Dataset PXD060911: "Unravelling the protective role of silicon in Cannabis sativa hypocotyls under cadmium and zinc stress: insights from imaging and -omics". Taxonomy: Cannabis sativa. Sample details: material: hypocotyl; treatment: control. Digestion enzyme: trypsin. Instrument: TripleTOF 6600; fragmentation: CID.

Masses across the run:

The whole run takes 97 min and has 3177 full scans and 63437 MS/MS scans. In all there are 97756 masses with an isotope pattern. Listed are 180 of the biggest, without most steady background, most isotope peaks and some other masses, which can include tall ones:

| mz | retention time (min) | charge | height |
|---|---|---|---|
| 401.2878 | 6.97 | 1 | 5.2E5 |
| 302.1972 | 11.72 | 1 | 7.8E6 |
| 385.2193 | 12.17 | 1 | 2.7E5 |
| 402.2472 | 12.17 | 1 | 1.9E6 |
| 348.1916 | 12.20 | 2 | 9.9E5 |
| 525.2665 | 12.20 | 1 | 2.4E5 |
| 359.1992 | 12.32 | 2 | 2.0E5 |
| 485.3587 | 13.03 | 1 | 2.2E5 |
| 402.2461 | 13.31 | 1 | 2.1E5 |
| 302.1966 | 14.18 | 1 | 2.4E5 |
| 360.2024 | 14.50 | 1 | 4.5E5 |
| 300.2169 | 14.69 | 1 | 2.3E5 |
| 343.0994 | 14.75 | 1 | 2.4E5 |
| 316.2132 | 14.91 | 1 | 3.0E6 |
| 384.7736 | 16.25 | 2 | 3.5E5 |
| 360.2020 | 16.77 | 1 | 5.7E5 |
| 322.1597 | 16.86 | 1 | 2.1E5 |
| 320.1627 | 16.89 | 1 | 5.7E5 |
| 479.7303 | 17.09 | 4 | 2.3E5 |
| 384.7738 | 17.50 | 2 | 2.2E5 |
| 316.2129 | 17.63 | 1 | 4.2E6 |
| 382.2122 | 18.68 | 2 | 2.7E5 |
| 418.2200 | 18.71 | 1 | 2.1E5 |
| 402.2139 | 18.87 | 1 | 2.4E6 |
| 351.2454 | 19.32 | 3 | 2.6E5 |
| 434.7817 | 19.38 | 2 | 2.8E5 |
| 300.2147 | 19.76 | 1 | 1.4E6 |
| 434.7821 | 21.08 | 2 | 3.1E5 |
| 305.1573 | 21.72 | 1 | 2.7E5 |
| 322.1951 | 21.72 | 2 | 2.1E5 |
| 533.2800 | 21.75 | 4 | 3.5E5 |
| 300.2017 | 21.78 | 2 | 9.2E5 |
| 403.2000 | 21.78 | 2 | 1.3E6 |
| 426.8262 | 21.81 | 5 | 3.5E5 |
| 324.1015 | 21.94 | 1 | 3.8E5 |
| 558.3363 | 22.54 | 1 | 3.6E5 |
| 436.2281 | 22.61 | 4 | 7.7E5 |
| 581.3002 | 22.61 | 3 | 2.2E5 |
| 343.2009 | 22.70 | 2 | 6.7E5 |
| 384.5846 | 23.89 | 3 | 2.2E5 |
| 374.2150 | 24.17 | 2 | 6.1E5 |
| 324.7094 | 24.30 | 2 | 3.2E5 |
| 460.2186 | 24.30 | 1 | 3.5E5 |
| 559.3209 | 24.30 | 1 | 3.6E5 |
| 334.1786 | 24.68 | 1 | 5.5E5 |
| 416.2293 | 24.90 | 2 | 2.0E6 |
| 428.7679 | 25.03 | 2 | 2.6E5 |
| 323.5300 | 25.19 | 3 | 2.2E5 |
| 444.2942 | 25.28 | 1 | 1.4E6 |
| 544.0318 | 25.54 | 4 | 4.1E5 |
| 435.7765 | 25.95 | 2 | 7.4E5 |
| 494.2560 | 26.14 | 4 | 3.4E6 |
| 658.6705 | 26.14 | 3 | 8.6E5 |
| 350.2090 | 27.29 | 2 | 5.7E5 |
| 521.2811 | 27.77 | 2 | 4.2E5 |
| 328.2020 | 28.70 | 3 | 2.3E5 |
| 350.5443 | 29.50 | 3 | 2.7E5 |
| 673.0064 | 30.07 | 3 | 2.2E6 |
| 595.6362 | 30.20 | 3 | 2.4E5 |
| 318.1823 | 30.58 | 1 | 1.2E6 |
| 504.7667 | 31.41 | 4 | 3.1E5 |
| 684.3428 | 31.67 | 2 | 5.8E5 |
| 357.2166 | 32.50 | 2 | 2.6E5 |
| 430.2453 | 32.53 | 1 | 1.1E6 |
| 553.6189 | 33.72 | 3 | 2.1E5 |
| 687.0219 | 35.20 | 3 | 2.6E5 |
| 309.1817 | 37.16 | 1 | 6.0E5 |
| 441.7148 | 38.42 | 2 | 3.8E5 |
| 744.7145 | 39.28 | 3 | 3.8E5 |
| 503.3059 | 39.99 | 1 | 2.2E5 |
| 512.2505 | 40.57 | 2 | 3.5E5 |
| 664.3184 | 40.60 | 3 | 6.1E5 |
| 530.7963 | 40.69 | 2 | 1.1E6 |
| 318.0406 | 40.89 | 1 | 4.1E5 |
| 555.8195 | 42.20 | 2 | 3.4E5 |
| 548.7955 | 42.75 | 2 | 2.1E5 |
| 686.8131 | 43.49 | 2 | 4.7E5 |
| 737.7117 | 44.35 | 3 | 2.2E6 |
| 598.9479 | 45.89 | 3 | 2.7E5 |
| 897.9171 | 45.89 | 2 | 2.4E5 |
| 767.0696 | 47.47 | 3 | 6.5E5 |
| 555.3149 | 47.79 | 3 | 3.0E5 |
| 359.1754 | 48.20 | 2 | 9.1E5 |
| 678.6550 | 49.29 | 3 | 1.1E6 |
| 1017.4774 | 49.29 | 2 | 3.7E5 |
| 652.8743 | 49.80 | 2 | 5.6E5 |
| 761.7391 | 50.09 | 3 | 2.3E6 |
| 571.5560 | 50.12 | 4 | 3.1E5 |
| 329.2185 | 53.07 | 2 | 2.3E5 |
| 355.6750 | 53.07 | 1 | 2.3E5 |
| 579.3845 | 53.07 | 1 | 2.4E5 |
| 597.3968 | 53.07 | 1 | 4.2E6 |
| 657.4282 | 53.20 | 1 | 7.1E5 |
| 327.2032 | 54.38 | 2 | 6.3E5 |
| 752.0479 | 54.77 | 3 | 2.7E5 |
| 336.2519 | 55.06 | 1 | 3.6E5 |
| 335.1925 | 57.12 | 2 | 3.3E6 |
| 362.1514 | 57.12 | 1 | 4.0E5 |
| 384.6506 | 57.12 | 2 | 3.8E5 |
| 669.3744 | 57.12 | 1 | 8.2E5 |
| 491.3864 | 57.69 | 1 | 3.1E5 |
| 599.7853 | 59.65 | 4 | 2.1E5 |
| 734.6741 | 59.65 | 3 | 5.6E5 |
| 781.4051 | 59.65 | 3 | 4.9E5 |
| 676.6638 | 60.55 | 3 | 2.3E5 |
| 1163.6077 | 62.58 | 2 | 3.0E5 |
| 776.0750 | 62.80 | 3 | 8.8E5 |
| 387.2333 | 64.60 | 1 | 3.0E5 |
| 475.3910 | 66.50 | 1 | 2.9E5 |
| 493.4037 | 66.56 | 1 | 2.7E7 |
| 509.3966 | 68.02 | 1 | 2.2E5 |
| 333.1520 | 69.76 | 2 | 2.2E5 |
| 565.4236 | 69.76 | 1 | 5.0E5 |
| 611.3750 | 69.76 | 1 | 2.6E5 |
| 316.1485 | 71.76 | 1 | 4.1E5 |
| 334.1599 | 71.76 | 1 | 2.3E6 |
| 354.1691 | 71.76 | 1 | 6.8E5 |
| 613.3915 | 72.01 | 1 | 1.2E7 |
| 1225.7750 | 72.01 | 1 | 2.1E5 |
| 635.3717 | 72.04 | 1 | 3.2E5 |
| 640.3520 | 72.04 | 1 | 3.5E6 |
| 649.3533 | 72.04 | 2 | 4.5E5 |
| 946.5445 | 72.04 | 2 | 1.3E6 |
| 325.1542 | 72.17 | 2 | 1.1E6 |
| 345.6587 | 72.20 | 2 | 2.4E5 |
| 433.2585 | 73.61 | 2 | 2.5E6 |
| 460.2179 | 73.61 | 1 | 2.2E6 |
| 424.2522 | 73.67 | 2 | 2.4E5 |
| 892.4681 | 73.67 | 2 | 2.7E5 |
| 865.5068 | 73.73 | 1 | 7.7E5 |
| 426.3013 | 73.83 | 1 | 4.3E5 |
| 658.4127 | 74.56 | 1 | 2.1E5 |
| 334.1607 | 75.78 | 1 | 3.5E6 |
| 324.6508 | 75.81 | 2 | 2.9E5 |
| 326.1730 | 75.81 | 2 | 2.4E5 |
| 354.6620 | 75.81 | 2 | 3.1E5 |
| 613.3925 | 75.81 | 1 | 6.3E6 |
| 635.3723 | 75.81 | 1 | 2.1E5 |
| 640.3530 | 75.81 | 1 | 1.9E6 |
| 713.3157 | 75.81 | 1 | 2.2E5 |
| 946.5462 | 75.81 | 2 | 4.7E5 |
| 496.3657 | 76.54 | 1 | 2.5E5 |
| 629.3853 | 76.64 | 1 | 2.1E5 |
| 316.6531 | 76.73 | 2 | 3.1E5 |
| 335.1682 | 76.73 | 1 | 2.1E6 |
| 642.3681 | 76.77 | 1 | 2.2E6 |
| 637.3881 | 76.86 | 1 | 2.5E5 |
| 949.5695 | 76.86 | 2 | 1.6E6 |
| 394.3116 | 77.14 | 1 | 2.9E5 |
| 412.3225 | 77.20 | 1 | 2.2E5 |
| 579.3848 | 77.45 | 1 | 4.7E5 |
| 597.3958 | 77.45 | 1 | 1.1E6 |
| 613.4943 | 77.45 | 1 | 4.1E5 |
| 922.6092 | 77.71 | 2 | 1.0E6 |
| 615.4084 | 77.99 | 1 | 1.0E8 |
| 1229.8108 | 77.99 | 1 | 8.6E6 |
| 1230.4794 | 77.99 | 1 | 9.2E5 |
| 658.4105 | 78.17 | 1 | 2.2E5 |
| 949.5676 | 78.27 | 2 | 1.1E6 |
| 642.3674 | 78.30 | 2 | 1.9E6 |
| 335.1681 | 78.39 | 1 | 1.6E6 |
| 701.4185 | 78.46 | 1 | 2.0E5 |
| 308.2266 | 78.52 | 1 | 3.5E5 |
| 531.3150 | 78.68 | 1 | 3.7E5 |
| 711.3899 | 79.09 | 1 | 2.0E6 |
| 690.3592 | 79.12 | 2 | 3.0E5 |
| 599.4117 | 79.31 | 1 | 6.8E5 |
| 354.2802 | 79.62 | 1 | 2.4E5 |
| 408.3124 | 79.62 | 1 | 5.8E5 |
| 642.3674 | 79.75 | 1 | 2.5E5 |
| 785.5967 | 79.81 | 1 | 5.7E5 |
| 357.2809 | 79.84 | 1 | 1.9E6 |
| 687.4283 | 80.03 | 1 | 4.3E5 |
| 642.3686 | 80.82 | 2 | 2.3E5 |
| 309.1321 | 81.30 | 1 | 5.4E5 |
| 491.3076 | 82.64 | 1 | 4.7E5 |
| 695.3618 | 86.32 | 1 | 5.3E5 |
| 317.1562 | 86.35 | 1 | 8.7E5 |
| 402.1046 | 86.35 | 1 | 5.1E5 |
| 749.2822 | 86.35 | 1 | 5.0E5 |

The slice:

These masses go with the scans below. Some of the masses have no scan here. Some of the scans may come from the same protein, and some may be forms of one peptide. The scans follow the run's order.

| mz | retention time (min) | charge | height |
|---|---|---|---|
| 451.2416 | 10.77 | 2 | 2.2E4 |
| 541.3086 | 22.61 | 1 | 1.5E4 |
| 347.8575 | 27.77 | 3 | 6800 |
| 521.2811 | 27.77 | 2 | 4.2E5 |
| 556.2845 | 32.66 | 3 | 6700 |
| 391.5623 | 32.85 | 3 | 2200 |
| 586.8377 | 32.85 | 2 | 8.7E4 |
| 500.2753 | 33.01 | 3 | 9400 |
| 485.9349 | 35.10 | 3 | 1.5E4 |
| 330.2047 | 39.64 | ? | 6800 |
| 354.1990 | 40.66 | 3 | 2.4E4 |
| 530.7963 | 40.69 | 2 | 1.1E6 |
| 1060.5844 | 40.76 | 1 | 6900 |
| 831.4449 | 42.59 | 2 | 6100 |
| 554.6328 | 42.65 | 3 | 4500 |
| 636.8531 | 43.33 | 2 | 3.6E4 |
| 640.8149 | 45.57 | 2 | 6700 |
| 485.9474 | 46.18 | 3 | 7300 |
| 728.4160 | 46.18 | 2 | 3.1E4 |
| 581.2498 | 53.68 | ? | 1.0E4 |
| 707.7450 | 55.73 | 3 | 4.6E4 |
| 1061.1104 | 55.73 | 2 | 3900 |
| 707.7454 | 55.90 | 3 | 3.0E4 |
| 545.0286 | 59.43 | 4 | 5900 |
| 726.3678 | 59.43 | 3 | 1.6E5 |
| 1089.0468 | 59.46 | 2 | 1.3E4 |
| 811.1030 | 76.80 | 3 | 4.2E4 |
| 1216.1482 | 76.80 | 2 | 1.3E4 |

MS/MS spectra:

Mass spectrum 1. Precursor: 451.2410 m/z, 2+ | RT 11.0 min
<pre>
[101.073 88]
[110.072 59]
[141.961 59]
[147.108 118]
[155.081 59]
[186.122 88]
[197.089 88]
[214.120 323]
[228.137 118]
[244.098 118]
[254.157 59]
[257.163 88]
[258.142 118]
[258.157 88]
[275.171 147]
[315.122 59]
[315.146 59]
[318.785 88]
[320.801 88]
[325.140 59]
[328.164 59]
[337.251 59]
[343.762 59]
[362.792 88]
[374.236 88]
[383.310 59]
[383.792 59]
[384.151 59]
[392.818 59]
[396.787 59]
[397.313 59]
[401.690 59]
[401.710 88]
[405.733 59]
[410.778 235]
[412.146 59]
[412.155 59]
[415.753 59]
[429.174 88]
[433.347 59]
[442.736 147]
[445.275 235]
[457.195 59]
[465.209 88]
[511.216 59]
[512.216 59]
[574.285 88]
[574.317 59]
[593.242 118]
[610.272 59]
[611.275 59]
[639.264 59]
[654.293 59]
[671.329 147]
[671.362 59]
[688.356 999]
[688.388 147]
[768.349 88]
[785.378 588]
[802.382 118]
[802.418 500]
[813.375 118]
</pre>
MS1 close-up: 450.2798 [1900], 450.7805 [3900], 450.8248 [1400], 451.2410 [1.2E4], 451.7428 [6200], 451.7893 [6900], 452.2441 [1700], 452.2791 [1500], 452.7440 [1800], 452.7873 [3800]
Explained peaks: 147.108 -> y1, 275.171 -> y2, 374.236 -> y3, 445.275 -> y4, 574.317 -> y5, 688.356 -> y6, 802.418 -> y7, 401.710 -> y7++, 214.120 -> b2, 328.164 -> b3, 457.195 -> b4, 257.163 -> y2-H2O, 258.142 -> y2-NH3, 671.329 -> y6-NH3, 785.378 -> y7-NH3, 197.089 -> b2-NH3, 511.216 -> b5-NH3, 610.272 -> b6-NH3, 186.122 -> a2, 442.736 -> precursor-NH3++, 228.137 -> int. VQ, 429.174 -> int. NNEA, 101.073 -> imm Q
Ranking:
1. VNNEAVQK (prob. 99%)
From: 5-methyltetrahydropteroyltriglutamate--homocysteine S-methyltransferase (F8388_025887, A0A7J6FC53)

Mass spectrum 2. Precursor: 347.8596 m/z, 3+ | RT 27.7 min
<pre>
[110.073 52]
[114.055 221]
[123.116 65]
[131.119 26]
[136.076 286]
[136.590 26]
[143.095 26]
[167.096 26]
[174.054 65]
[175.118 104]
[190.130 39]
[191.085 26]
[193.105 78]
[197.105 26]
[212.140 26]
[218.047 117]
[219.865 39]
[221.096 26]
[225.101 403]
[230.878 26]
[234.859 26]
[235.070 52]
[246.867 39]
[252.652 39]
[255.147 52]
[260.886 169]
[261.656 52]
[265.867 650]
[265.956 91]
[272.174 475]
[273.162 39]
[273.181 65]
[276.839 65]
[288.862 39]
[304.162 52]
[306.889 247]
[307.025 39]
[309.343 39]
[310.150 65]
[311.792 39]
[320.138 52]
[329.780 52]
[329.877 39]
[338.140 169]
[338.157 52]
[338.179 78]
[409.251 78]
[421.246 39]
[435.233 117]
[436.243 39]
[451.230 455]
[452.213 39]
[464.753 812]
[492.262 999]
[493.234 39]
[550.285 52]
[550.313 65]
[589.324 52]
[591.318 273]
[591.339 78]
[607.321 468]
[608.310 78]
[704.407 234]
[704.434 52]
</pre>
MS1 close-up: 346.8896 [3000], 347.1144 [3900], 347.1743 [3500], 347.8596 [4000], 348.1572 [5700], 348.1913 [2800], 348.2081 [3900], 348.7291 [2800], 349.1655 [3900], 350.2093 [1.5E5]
Explained peaks: 175.118 -> y1, 272.174 -> y2, 136.590 -> y2++, 435.233 -> y3, 492.262 -> y4, 591.318 -> y5, 704.407 -> y6, 421.246 -> y7++, 464.753 -> y8++, 114.055 -> b1, 338.140 -> b3, 451.230 -> b4, 550.285 -> b5, 607.321 -> b6, 304.162 -> b6++, 255.147 -> y2-NH3, 320.138 -> b3-H2O, 589.324 -> b6-H2O, 310.150 -> a3, 197.105 -> int. SH-CO, 221.096 -> int. GY, 225.101 -> int. SH, 338.179 -> int. SHI, 110.073 -> imm H, 136.076 -> imm Y, 273.181 -> y2 isotope, 436.243 -> y3 isotope
Ranking:
1. [Acetyl]-ASHIVGYPR (prob. 90%)
From: 5-methyltetrahydropteroyltriglutamate--homocysteine S-methyltransferase (F8388_025887, A0A7J6FC53)

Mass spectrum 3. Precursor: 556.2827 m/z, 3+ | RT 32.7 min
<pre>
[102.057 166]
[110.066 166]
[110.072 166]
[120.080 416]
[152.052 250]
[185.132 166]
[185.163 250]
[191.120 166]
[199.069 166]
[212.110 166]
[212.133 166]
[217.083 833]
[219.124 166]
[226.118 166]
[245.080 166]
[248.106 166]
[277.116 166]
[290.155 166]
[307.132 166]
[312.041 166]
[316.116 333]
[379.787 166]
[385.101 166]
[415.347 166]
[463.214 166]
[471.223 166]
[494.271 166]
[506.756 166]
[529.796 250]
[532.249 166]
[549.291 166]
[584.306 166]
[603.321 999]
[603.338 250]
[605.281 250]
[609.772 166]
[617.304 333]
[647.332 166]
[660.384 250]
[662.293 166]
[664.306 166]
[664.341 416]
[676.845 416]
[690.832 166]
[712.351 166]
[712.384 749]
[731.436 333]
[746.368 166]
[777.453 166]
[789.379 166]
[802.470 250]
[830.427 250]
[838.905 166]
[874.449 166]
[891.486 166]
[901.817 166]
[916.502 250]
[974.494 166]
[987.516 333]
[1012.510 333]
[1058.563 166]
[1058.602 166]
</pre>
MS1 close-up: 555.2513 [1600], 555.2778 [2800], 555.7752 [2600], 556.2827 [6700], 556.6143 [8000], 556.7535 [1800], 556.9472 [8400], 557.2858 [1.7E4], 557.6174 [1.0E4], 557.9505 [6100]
Explained peaks: 660.384 -> y6, 731.436 -> y7, 802.470 -> y8, 916.502 -> y9, 987.516 -> y10, 494.271 -> y10++, 1058.563 -> y11, 529.796 -> y11++, 603.321 -> y12++, 676.845 -> y13++, 712.384 -> y14++, 662.293 -> b6-H2O, 290.155 -> int. FAA, 102.057 -> imm E, 120.080 -> imm F
Ranking:
1. NEAFFAANAAAQASRK (prob. 95%)
From: a variant or close relative of 5-methyltetrahydropteroyltriglutamate--homocysteine S-methyltransferase (F8388_025887, A0A7J6FC53)

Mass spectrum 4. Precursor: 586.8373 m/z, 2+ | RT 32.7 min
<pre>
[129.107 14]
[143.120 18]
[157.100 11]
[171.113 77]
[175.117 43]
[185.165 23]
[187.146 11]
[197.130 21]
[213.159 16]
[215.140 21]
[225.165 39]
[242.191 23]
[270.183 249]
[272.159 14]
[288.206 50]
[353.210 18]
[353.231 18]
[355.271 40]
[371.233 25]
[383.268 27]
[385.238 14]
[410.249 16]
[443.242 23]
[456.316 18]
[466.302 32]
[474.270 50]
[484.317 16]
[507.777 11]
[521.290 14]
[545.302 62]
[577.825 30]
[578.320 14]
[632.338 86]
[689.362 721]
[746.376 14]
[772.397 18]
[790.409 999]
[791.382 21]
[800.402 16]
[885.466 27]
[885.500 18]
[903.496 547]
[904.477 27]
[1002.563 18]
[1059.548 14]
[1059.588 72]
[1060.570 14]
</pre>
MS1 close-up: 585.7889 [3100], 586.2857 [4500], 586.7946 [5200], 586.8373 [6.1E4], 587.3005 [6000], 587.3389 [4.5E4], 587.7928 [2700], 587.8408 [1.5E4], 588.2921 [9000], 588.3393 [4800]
Explained peaks: 175.117 -> y1, 288.206 -> y2, 474.270 -> y4, 545.302 -> y5, 632.338 -> y6, 689.362 -> y7, 790.409 -> y8, 903.496 -> y9, 1002.563 -> y10, 1059.588 -> y11, 171.113 -> b2, 270.183 -> b3, 383.268 -> b4, 484.317 -> b5, 885.466 -> b10, 772.397 -> y8-H2O, 443.242 -> y9-H2O++, 521.290 -> y11-H2O++, 466.302 -> b5-H2O, 143.120 -> a2, 242.191 -> a3, 355.271 -> a4, 456.316 -> a5, 577.825 -> precursor-H2O++, 578.320 -> precursor-NH3++, 157.100 -> int. GV, 185.165 -> int. VL-CO, 187.146 -> int. LT-CO, 197.130 -> int. LT-H2O, 213.159 -> int. VL, 215.140 -> int. LT, 272.159 -> int. LTG, 371.233 -> int. GVLT
Ranking:
1. LGVLTGSAGEIR (prob. 99%)
From: peroxidase (G4B88_019761, A0A7J6HUI7)

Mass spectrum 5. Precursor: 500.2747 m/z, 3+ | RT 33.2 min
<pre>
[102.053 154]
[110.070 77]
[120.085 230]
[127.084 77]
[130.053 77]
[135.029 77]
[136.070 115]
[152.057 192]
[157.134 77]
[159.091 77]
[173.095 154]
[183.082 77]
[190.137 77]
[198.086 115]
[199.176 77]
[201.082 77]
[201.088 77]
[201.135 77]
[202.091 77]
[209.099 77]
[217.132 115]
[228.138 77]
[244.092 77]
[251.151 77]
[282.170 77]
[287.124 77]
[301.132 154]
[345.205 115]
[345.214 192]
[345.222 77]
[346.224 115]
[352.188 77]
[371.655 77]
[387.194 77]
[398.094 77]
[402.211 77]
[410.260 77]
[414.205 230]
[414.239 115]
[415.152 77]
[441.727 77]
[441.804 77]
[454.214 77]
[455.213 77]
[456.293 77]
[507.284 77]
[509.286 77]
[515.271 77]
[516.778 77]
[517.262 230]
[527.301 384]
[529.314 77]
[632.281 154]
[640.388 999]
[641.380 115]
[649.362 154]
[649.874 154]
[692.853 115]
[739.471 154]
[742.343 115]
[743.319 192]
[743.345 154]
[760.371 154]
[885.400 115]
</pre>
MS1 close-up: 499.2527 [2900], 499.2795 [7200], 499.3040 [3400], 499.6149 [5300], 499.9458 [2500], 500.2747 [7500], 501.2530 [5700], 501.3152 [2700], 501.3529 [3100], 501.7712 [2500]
Explained peaks: 345.214 -> y3, 517.262 -> y5, 632.281 -> y6, 760.371 -> y7, 301.132 -> b2, 414.205 -> b3, 527.301 -> b4, 640.388 -> b5, 739.471 -> b6, 742.343 -> y7-H2O, 743.319 -> y7-NH3, 509.286 -> b4-H2O, 110.070 -> imm H, 641.380 -> b5 isotope
Ranking:
1. YHLIIVQDGDPTK (prob. 90%)
From: UDP-arabinopyranose mutase (G4B88_027416, A0A7J6HQZ0)

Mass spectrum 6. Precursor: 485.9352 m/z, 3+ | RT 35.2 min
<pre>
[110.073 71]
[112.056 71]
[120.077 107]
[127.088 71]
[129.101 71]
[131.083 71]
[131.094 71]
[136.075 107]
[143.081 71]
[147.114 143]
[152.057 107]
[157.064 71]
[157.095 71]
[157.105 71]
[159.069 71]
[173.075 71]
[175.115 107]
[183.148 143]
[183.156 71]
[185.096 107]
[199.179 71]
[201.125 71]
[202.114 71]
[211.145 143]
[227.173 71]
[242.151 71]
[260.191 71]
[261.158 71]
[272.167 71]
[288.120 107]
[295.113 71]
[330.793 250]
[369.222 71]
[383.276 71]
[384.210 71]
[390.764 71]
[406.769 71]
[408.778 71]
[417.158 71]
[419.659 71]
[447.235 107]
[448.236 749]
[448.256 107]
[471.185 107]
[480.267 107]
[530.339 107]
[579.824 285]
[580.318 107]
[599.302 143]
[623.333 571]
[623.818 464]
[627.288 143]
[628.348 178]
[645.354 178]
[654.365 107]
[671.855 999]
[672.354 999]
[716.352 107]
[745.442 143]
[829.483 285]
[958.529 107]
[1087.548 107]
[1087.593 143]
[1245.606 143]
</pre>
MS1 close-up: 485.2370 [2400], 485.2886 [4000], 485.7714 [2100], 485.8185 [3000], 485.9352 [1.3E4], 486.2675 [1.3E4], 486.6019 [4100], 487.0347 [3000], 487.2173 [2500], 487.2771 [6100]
Explained peaks: 147.114 -> y1, 261.158 -> y2, 131.083 -> y2++, 530.339 -> y4, 645.354 -> y5, 829.483 -> y7, 958.529 -> y8, 1087.593 -> y9, 579.824 -> y10++, 1245.606 -> y11, 623.333 -> y11++, 671.855 -> y12++, 448.236 -> y12+++, 211.145 -> b2, 369.222 -> b4, 627.288 -> b6, 129.101 -> y1-H2O, 628.348 -> y5-NH3, 183.148 -> a2, 599.302 -> a6, 480.267 -> precursor-NH3+++, 288.120 -> int. SAE, 417.158 -> int. SAEE, 580.318 -> y10++ isotope, 672.354 -> y12++ isotope
Ranking:
1. IPSAEEIADRINK (prob. 99%)
From: a variant or close relative of 5-methyltetrahydropteroyltriglutamate--homocysteine S-methyltransferase (F8388_025887, A0A7J6FC53)

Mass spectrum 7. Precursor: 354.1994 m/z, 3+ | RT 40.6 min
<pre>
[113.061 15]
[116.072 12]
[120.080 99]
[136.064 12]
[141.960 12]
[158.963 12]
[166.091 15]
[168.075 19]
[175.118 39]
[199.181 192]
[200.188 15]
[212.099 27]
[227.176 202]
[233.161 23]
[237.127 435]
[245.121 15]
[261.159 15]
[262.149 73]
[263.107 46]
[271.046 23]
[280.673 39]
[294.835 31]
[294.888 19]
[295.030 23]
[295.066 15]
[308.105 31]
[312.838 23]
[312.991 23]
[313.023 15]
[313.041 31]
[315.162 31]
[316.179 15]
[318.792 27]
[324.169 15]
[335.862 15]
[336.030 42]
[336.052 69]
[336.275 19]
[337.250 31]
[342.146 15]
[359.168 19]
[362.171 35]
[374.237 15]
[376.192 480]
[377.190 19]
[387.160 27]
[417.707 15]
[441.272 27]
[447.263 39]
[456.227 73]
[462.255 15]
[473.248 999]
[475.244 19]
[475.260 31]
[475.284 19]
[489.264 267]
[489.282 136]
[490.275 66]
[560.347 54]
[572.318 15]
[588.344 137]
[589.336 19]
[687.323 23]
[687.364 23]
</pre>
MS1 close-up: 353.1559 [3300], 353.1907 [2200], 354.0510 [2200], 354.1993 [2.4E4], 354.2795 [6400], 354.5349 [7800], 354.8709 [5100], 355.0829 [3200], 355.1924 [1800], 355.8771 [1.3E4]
Explained peaks: 175.118 -> y1, 262.149 -> y2, 376.192 -> y3, 473.248 -> y4, 237.127 -> y4++, 572.318 -> y5, 687.323 -> y6, 417.707 -> y7++, 227.176 -> b2, 374.237 -> b3, 489.264 -> b4, 588.344 -> b5, 245.121 -> y2-NH3, 359.168 -> y3-NH3, 456.227 -> y4-NH3, 199.181 -> a2, 560.347 -> a5, 212.099 -> int. PN, 233.161 -> int. LF-CO, 261.159 -> int. LF, 362.171 -> int. FDV, 475.260 -> int. LFDV, 120.080 -> imm F, 200.188 -> a2 isotope, 377.190 -> y3 isotope, 490.275 -> b4 isotope
Ranking:
1. LLFDVPNSR (prob. 99%)
From: Peptidase A1 domain-containing protein (LOC115705455, A0A803NSL1)

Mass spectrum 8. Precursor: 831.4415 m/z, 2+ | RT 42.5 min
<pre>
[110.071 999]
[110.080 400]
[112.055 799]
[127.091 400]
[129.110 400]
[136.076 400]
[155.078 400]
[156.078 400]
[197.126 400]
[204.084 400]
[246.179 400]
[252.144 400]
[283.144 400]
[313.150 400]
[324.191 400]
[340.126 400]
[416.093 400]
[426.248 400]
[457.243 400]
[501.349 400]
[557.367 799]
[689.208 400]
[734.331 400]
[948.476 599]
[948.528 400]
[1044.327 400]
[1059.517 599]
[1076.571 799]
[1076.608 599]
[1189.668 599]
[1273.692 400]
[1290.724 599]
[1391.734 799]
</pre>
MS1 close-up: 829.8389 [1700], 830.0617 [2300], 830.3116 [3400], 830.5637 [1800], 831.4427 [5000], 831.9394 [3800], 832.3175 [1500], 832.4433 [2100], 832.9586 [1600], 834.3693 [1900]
Explained peaks: 246.179 -> y2, 557.367 -> y5, 948.528 -> y8, 1076.571 -> y9, 1189.668 -> y10, 1290.724 -> y11, 1391.734 -> y12, 1059.517 -> y9-NH3, 1273.692 -> y11-NH3
Ranking:
1. AAGATTIQFDEPTLVK (prob. 90%)
From: 5-methyltetrahydropteroyltriglutamate--homocysteine S-methyltransferase (F8388_025887, A0A7J6FC53)

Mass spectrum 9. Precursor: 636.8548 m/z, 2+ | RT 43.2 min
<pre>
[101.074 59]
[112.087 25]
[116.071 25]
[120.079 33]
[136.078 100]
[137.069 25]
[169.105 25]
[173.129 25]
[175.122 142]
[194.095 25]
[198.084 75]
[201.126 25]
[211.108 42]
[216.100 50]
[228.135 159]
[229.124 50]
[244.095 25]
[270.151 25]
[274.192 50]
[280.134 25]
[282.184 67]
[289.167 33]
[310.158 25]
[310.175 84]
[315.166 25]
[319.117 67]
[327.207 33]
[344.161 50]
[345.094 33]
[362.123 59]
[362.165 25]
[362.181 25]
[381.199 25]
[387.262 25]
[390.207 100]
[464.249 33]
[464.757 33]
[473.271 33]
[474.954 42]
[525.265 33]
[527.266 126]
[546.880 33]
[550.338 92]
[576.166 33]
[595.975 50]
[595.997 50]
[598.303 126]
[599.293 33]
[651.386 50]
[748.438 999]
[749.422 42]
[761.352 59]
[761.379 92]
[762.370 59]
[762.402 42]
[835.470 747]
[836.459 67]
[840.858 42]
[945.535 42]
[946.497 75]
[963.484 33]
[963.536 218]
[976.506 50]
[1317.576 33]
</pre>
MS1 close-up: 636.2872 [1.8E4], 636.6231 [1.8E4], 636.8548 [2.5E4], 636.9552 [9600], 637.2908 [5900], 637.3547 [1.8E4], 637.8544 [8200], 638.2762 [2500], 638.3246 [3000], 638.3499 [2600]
Explained peaks: 175.122 -> y1, 274.192 -> y2, 387.262 -> y3, 550.338 -> y4, 651.386 -> y5, 748.438 -> y6, 835.470 -> y7, 963.536 -> y8, 211.108 -> b2, 310.175 -> b3, 525.265 -> b5, 945.535 -> y8-H2O, 946.497 -> y8-NH3, 473.271 -> y8-H2O++, 282.184 -> a3, 198.084 -> int. QS-H2O, 216.100 -> int. QS, 228.135 -> int. VQ, 315.166 -> int. VQS, 327.207 -> int. VVQ, 101.074 -> imm Q, 112.087 -> imm R-NH3, 136.078 -> imm Y, 836.459 -> y7 isotope
Ranking:
1. [Gln->pyro-Glu]-QVVQSPTYIVR (prob. 99%)
From: Peptidase A1 domain-containing protein (LOC115705455, A0A803NSL1)

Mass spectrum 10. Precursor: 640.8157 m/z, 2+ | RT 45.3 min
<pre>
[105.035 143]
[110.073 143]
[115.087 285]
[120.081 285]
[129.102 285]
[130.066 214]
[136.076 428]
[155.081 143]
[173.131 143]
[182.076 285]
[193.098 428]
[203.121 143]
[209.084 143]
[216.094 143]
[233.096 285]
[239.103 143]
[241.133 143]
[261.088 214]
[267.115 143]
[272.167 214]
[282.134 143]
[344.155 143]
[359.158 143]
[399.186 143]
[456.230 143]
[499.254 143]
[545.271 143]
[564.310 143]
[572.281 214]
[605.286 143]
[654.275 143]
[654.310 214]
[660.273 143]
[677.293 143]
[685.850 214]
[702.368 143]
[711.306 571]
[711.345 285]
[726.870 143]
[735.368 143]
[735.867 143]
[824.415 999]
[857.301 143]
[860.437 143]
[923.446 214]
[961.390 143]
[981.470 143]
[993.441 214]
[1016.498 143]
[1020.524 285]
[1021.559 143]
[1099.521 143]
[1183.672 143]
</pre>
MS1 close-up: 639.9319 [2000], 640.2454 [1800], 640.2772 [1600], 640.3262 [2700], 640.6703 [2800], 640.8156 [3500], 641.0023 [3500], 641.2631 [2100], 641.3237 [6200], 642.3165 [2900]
Explained peaks: 654.310 -> y6, 711.306 -> y7, 824.415 -> y8, 923.446 -> y9, 1020.524 -> y10, 261.088 -> b2, 233.096 -> a2, 120.081 -> imm F
Ranking:
1. EMPVIGGSGMFR (prob. 90%)
From: Dirigent protein (G4B88_031391, A0A7J6F5N2)

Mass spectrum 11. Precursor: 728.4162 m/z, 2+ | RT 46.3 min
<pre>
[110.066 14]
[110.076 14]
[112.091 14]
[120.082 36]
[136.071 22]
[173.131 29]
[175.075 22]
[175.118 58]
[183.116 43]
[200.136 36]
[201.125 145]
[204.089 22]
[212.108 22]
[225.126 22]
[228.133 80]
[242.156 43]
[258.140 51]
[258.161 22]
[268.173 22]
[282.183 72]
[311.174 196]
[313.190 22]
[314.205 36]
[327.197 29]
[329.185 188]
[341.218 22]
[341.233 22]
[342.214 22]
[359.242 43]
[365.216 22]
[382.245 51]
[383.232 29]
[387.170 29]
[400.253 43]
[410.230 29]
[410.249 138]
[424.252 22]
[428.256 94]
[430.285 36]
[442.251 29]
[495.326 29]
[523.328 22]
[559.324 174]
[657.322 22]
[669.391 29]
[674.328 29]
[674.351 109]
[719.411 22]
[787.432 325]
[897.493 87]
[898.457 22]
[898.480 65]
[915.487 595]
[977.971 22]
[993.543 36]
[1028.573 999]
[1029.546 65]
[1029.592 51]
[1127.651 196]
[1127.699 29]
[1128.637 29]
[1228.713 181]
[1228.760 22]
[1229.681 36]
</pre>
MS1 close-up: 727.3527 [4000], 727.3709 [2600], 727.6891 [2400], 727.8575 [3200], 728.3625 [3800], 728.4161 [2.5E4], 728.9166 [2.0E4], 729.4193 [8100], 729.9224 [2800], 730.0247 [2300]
Explained peaks: 175.118 -> y1, 359.242 -> y3, 430.285 -> y4, 559.324 -> y5, 674.351 -> y6, 787.432 -> y7, 915.487 -> y8, 1028.573 -> y9, 1127.651 -> y10, 1228.713 -> y11, 228.133 -> b3, 329.185 -> b4, 428.256 -> b5, 669.391 -> b7, 897.493 -> b9, 341.233 -> y3-H2O, 342.214 -> y3-NH3, 657.322 -> y6-NH3, 898.457 -> y8-NH3, 311.174 -> b4-H2O, 410.249 -> b5-H2O, 523.328 -> b6-H2O, 200.136 -> a3, 400.253 -> a5, 719.411 -> precursor-H2O++, 173.131 -> int. VT-CO, 183.116 -> int. VT-H2O, 201.125 -> int. VT, 242.156 -> int. IQ, 314.205 -> int. TVI, 341.218 -> int. VIQ, 112.091 -> imm R-NH3, 1029.592 -> y9 isotope, 1128.637 -> y10 isotope
Ranking:
1. AGVTVIQIDEAALR (prob. 99%)
From: 5-methyltetrahydropteroyltriglutamate--homocysteine S-methyltransferase (F8388_025887, A0A7J6FC53)

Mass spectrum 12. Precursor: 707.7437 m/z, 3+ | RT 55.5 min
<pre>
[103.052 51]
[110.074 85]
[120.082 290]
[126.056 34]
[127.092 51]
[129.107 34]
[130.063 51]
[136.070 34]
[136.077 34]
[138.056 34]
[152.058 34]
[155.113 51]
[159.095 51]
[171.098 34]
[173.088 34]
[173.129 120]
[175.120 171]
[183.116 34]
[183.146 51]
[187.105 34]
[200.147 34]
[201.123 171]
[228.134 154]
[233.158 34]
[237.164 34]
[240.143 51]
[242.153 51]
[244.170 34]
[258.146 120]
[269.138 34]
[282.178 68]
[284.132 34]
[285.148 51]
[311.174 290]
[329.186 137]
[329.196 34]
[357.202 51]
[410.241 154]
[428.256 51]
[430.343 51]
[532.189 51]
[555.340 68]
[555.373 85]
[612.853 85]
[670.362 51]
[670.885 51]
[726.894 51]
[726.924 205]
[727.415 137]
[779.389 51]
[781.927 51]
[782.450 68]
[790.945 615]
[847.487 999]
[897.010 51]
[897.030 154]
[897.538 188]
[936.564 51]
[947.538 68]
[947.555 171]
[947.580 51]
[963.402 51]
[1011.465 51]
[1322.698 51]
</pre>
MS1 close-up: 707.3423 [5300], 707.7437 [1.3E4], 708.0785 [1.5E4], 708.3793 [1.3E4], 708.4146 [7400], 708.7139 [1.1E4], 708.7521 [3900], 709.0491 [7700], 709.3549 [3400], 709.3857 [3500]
Against scan 11, the neutral mass is about 665.39 Da heavier. The peaks in common include that scan's b3, b4, b5 and y1.
Explained peaks: 175.120 -> y1, 555.373 -> y5, 612.853 -> y11++, 670.362 -> y12++, 726.924 -> y13++, 790.945 -> y14++, 847.487 -> y15++, 897.010 -> y16++, 947.538 -> y17++, 228.134 -> b3, 329.186 -> b4, 428.256 -> b5, 782.450 -> b8, 897.538 -> b9, 936.564 -> y8-NH3, 1322.698 -> y12-NH3, 781.927 -> y14-H2O++, 311.174 -> b4-H2O, 410.241 -> b5-H2O, 173.129 -> int. VT-CO, 183.116 -> int. VT-H2O, 201.123 -> int. VT, 242.153 -> int. IQ, 258.146 -> int. GVT, 727.415 -> y13++ isotope
Ranking:
1. AGVTVIQIDEAALREGLPLR (prob. 90%)
From: 5-methyltetrahydropteroyltriglutamate--homocysteine S-methyltransferase (F8388_025887, A0A7J6FC53)

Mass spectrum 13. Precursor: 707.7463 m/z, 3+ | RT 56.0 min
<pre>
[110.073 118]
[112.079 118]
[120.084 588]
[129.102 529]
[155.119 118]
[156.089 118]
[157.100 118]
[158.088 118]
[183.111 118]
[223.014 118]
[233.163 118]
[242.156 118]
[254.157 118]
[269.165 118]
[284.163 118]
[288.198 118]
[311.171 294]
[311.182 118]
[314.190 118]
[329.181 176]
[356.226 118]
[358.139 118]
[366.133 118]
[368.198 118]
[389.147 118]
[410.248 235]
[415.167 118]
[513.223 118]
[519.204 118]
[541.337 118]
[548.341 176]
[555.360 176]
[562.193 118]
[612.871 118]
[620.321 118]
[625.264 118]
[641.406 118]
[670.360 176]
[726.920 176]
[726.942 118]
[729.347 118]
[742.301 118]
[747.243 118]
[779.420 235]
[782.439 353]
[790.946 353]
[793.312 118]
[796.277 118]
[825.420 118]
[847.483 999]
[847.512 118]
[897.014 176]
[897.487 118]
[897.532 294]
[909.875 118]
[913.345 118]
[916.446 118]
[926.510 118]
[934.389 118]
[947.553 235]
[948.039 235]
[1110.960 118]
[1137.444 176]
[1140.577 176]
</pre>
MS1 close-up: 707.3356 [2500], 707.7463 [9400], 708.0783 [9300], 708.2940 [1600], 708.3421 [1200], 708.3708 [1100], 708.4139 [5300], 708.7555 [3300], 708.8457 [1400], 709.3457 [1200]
Same precursor as scan 12. Shared peaks include scan 12's b4, y5, y12++, y13++, y14++, y15++, y16++ and y17++.
Explained peaks: 288.198 -> y2, 555.360 -> y5, 548.341 -> y10++, 612.871 -> y11++, 670.360 -> y12++, 726.920 -> y13++, 790.946 -> y14++, 847.483 -> y15++, 897.014 -> y16++, 947.553 -> y17++, 329.181 -> b4, 541.337 -> b6, 897.487 -> b9, 158.088 -> y1-NH3, 782.439 -> y14-NH3++, 311.171 -> b4-H2O, 410.248 -> b5-H2O, 948.039 -> y17++ isotope
Ranking:
1. AGVTVIQIDEAALREGLPLR (prob. 99%)
From: 5-methyltetrahydropteroyltriglutamate--homocysteine S-methyltransferase (F8388_025887, A0A7J6FC53)

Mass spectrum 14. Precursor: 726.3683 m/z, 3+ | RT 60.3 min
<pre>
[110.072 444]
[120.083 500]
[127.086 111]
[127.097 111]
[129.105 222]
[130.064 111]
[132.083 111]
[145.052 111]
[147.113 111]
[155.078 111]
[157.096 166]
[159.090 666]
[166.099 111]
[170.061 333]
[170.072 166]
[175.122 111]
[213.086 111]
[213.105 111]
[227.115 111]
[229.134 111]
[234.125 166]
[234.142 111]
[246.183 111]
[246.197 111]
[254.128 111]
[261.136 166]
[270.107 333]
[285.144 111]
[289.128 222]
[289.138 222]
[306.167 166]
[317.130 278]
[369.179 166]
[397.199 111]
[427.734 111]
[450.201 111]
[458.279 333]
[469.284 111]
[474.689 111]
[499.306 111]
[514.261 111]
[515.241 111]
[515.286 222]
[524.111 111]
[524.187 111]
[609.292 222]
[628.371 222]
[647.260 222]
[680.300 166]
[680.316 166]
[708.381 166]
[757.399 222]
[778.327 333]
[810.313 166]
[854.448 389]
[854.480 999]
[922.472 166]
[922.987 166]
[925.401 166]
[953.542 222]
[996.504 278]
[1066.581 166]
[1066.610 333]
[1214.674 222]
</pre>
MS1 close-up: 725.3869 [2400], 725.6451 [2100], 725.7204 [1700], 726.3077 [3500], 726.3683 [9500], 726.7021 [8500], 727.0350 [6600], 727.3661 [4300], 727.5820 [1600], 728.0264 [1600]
Explained peaks: 147.113 -> y1, 246.183 -> y2, 458.279 -> y4, 515.286 -> y5, 628.371 -> y6, 757.399 -> y7, 854.448 -> y8, 427.734 -> y8++, 953.542 -> y9, 1066.610 -> y10, 922.472 -> y16++, 129.105 -> y1-H2O, 647.260 -> b5-NH3, 810.313 -> b6-NH3, 306.167 -> a2, 270.107 -> int. GPD, 369.179 -> int. GPDV, 609.292 -> int. PELGPD, 110.072 -> imm H, 120.083 -> imm F, 159.090 -> imm W, 922.987 -> y16++ isotope
Ranking:
1. WFDTNYHFIVPELGPDVK (prob. 99%)
From: 5-methyltetrahydropteroyltriglutamate--homocysteine S-methyltransferase (F8388_025887, A0A7J6FC53)

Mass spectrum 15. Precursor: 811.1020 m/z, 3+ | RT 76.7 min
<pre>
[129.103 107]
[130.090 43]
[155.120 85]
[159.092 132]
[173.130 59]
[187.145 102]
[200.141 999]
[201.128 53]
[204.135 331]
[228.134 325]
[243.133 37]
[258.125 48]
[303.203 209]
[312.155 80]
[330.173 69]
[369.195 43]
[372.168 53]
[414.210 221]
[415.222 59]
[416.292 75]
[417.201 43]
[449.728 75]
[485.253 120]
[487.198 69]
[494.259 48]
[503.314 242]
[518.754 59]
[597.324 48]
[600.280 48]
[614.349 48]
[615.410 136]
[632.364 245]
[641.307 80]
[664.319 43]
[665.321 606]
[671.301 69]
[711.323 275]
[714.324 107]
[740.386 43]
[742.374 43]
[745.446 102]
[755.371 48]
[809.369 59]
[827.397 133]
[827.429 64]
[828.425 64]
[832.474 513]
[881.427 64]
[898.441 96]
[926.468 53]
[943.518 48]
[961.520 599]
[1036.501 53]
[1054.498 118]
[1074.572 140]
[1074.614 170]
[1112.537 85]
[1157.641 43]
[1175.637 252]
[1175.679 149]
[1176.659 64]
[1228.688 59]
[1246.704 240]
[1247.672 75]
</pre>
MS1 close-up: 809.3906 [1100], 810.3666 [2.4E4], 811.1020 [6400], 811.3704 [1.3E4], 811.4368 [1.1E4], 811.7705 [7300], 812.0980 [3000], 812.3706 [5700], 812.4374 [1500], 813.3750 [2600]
Explained peaks: 204.135 -> y2, 303.203 -> y3, 416.292 -> y4, 503.314 -> y5, 632.364 -> y6, 745.446 -> y7, 832.474 -> y8, 961.520 -> y9, 1074.614 -> y10, 1175.637 -> y11, 1246.704 -> y12, 228.134 -> b2, 414.210 -> b3, 485.253 -> b4, 714.324 -> b6, 827.397 -> b7, 898.441 -> b8, 129.103 -> y1-H2O, 130.090 -> y1-NH3, 614.349 -> y6-H2O, 943.518 -> y9-H2O, 1157.641 -> y11-H2O, 1228.688 -> y12-H2O, 881.427 -> b8-NH3, 1054.498 -> b10-H2O, 200.141 -> a2, 173.130 -> int. SL-CO, 201.128 -> int. SL, 243.133 -> int. LE, 258.125 -> int. WA, 372.168 -> int. WAN, 415.222 -> int. ATLE, 417.201 -> int. SLES, 487.198 -> int. WAND, 159.092 -> imm W, 1176.659 -> y11 isotope
Ranking:
1. NIWANDLASSLATLESLESIVGK (prob. 99%)
From: 5-methyltetrahydropteroyltriglutamate--homocysteine S-methyltransferase (F8388_025887, A0A7J6FC53)

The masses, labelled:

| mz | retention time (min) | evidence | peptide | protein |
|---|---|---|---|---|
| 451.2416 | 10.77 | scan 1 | VNNEAVQK | 5-methyltetrahydropteroyltriglutamate--homocysteine S-methyltransferase (A0A7J6FC53) |
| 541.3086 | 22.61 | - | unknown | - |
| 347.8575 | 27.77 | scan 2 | [Acetyl]-ASHIVGYPR | 5-methyltetrahydropteroyltriglutamate--homocysteine S-methyltransferase (A0A7J6FC53) |
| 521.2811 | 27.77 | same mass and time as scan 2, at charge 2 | [Acetyl]-ASHIVGYPR | 5-methyltetrahydropteroyltriglutamate--homocysteine S-methyltransferase (A0A7J6FC53) |
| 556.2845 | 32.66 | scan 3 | NEAFFAANAAAQASRK | a variant or close relative of 5-methyltetrahydropteroyltriglutamate--homocysteine S-methyltransferase (A0A7J6FC53) |
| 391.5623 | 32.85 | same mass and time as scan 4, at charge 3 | LGVLTGSAGEIR | peroxidase (A0A7J6HUI7) |
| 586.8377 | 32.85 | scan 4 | LGVLTGSAGEIR | peroxidase (A0A7J6HUI7) |
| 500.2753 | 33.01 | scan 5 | YHLIIVQDGDPTK | UDP-arabinopyranose mutase (A0A7J6HQZ0) |
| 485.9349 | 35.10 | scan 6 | IPSAEEIADRINK | a variant or close relative of 5-methyltetrahydropteroyltriglutamate--homocysteine S-methyltransferase (A0A7J6FC53) |
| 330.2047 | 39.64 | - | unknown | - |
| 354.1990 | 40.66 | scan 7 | LLFDVPNSR | Peptidase A1 domain-containing protein (A0A803NSL1) |
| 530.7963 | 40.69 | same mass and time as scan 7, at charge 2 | LLFDVPNSR | Peptidase A1 domain-containing protein (A0A803NSL1) |
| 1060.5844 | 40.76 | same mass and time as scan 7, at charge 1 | LLFDVPNSR | Peptidase A1 domain-containing protein (A0A803NSL1) |
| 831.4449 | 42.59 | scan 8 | AAGATTIQFDEPTLVK | 5-methyltetrahydropteroyltriglutamate--homocysteine S-methyltransferase (A0A7J6FC53) |
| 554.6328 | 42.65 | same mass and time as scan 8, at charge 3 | AAGATTIQFDEPTLVK | 5-methyltetrahydropteroyltriglutamate--homocysteine S-methyltransferase (A0A7J6FC53) |
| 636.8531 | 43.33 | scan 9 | [Gln->pyro-Glu]-QVVQSPTYIVR | Peptidase A1 domain-containing protein (A0A803NSL1) |
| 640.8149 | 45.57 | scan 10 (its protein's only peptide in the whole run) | EMPVIGGSGMFR | Dirigent protein (A0A7J6F5N2) (rests on one peptide) |
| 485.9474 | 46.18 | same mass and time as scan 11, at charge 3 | AGVTVIQIDEAALR | 5-methyltetrahydropteroyltriglutamate--homocysteine S-methyltransferase (A0A7J6FC53) |
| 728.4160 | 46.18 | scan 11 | AGVTVIQIDEAALR | 5-methyltetrahydropteroyltriglutamate--homocysteine S-methyltransferase (A0A7J6FC53) |
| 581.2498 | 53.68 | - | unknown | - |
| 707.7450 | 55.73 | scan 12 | AGVTVIQIDEAALREGLPLR | 5-methyltetrahydropteroyltriglutamate--homocysteine S-methyltransferase (A0A7J6FC53) |
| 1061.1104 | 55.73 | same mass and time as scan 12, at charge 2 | AGVTVIQIDEAALREGLPLR | 5-methyltetrahydropteroyltriglutamate--homocysteine S-methyltransferase (A0A7J6FC53) |
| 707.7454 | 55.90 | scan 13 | AGVTVIQIDEAALREGLPLR | 5-methyltetrahydropteroyltriglutamate--homocysteine S-methyltransferase (A0A7J6FC53) |
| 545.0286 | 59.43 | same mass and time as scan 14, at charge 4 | WFDTNYHFIVPELGPDVK | 5-methyltetrahydropteroyltriglutamate--homocysteine S-methyltransferase (A0A7J6FC53) |
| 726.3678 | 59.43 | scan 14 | WFDTNYHFIVPELGPDVK | 5-methyltetrahydropteroyltriglutamate--homocysteine S-methyltransferase (A0A7J6FC53) |
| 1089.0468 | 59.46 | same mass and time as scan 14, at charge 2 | WFDTNYHFIVPELGPDVK | 5-methyltetrahydropteroyltriglutamate--homocysteine S-methyltransferase (A0A7J6FC53) |
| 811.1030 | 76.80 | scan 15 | NIWANDLASSLATLESLESIVGK | 5-methyltetrahydropteroyltriglutamate--homocysteine S-methyltransferase (A0A7J6FC53) |
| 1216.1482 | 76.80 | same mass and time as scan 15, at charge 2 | NIWANDLASSLATLESLESIVGK | 5-methyltetrahydropteroyltriglutamate--homocysteine S-methyltransferase (A0A7J6FC53) |

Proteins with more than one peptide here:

- Scans 1, 2, 3, 6, 8, 11, 12, 13, 14 and 15: 9 peptides of 5-methyltetrahydropteroyltriglutamate--homocysteine S-methyltransferase (F8388_025887, A0A7J6FC53) or of its close relatives.
- Scans 7 and 9: 2 peptides of Peptidase A1 domain-containing protein (LOC115705455, A0A803NSL1). These scans cover residues 96-106 and 421-429 of its 438 residues.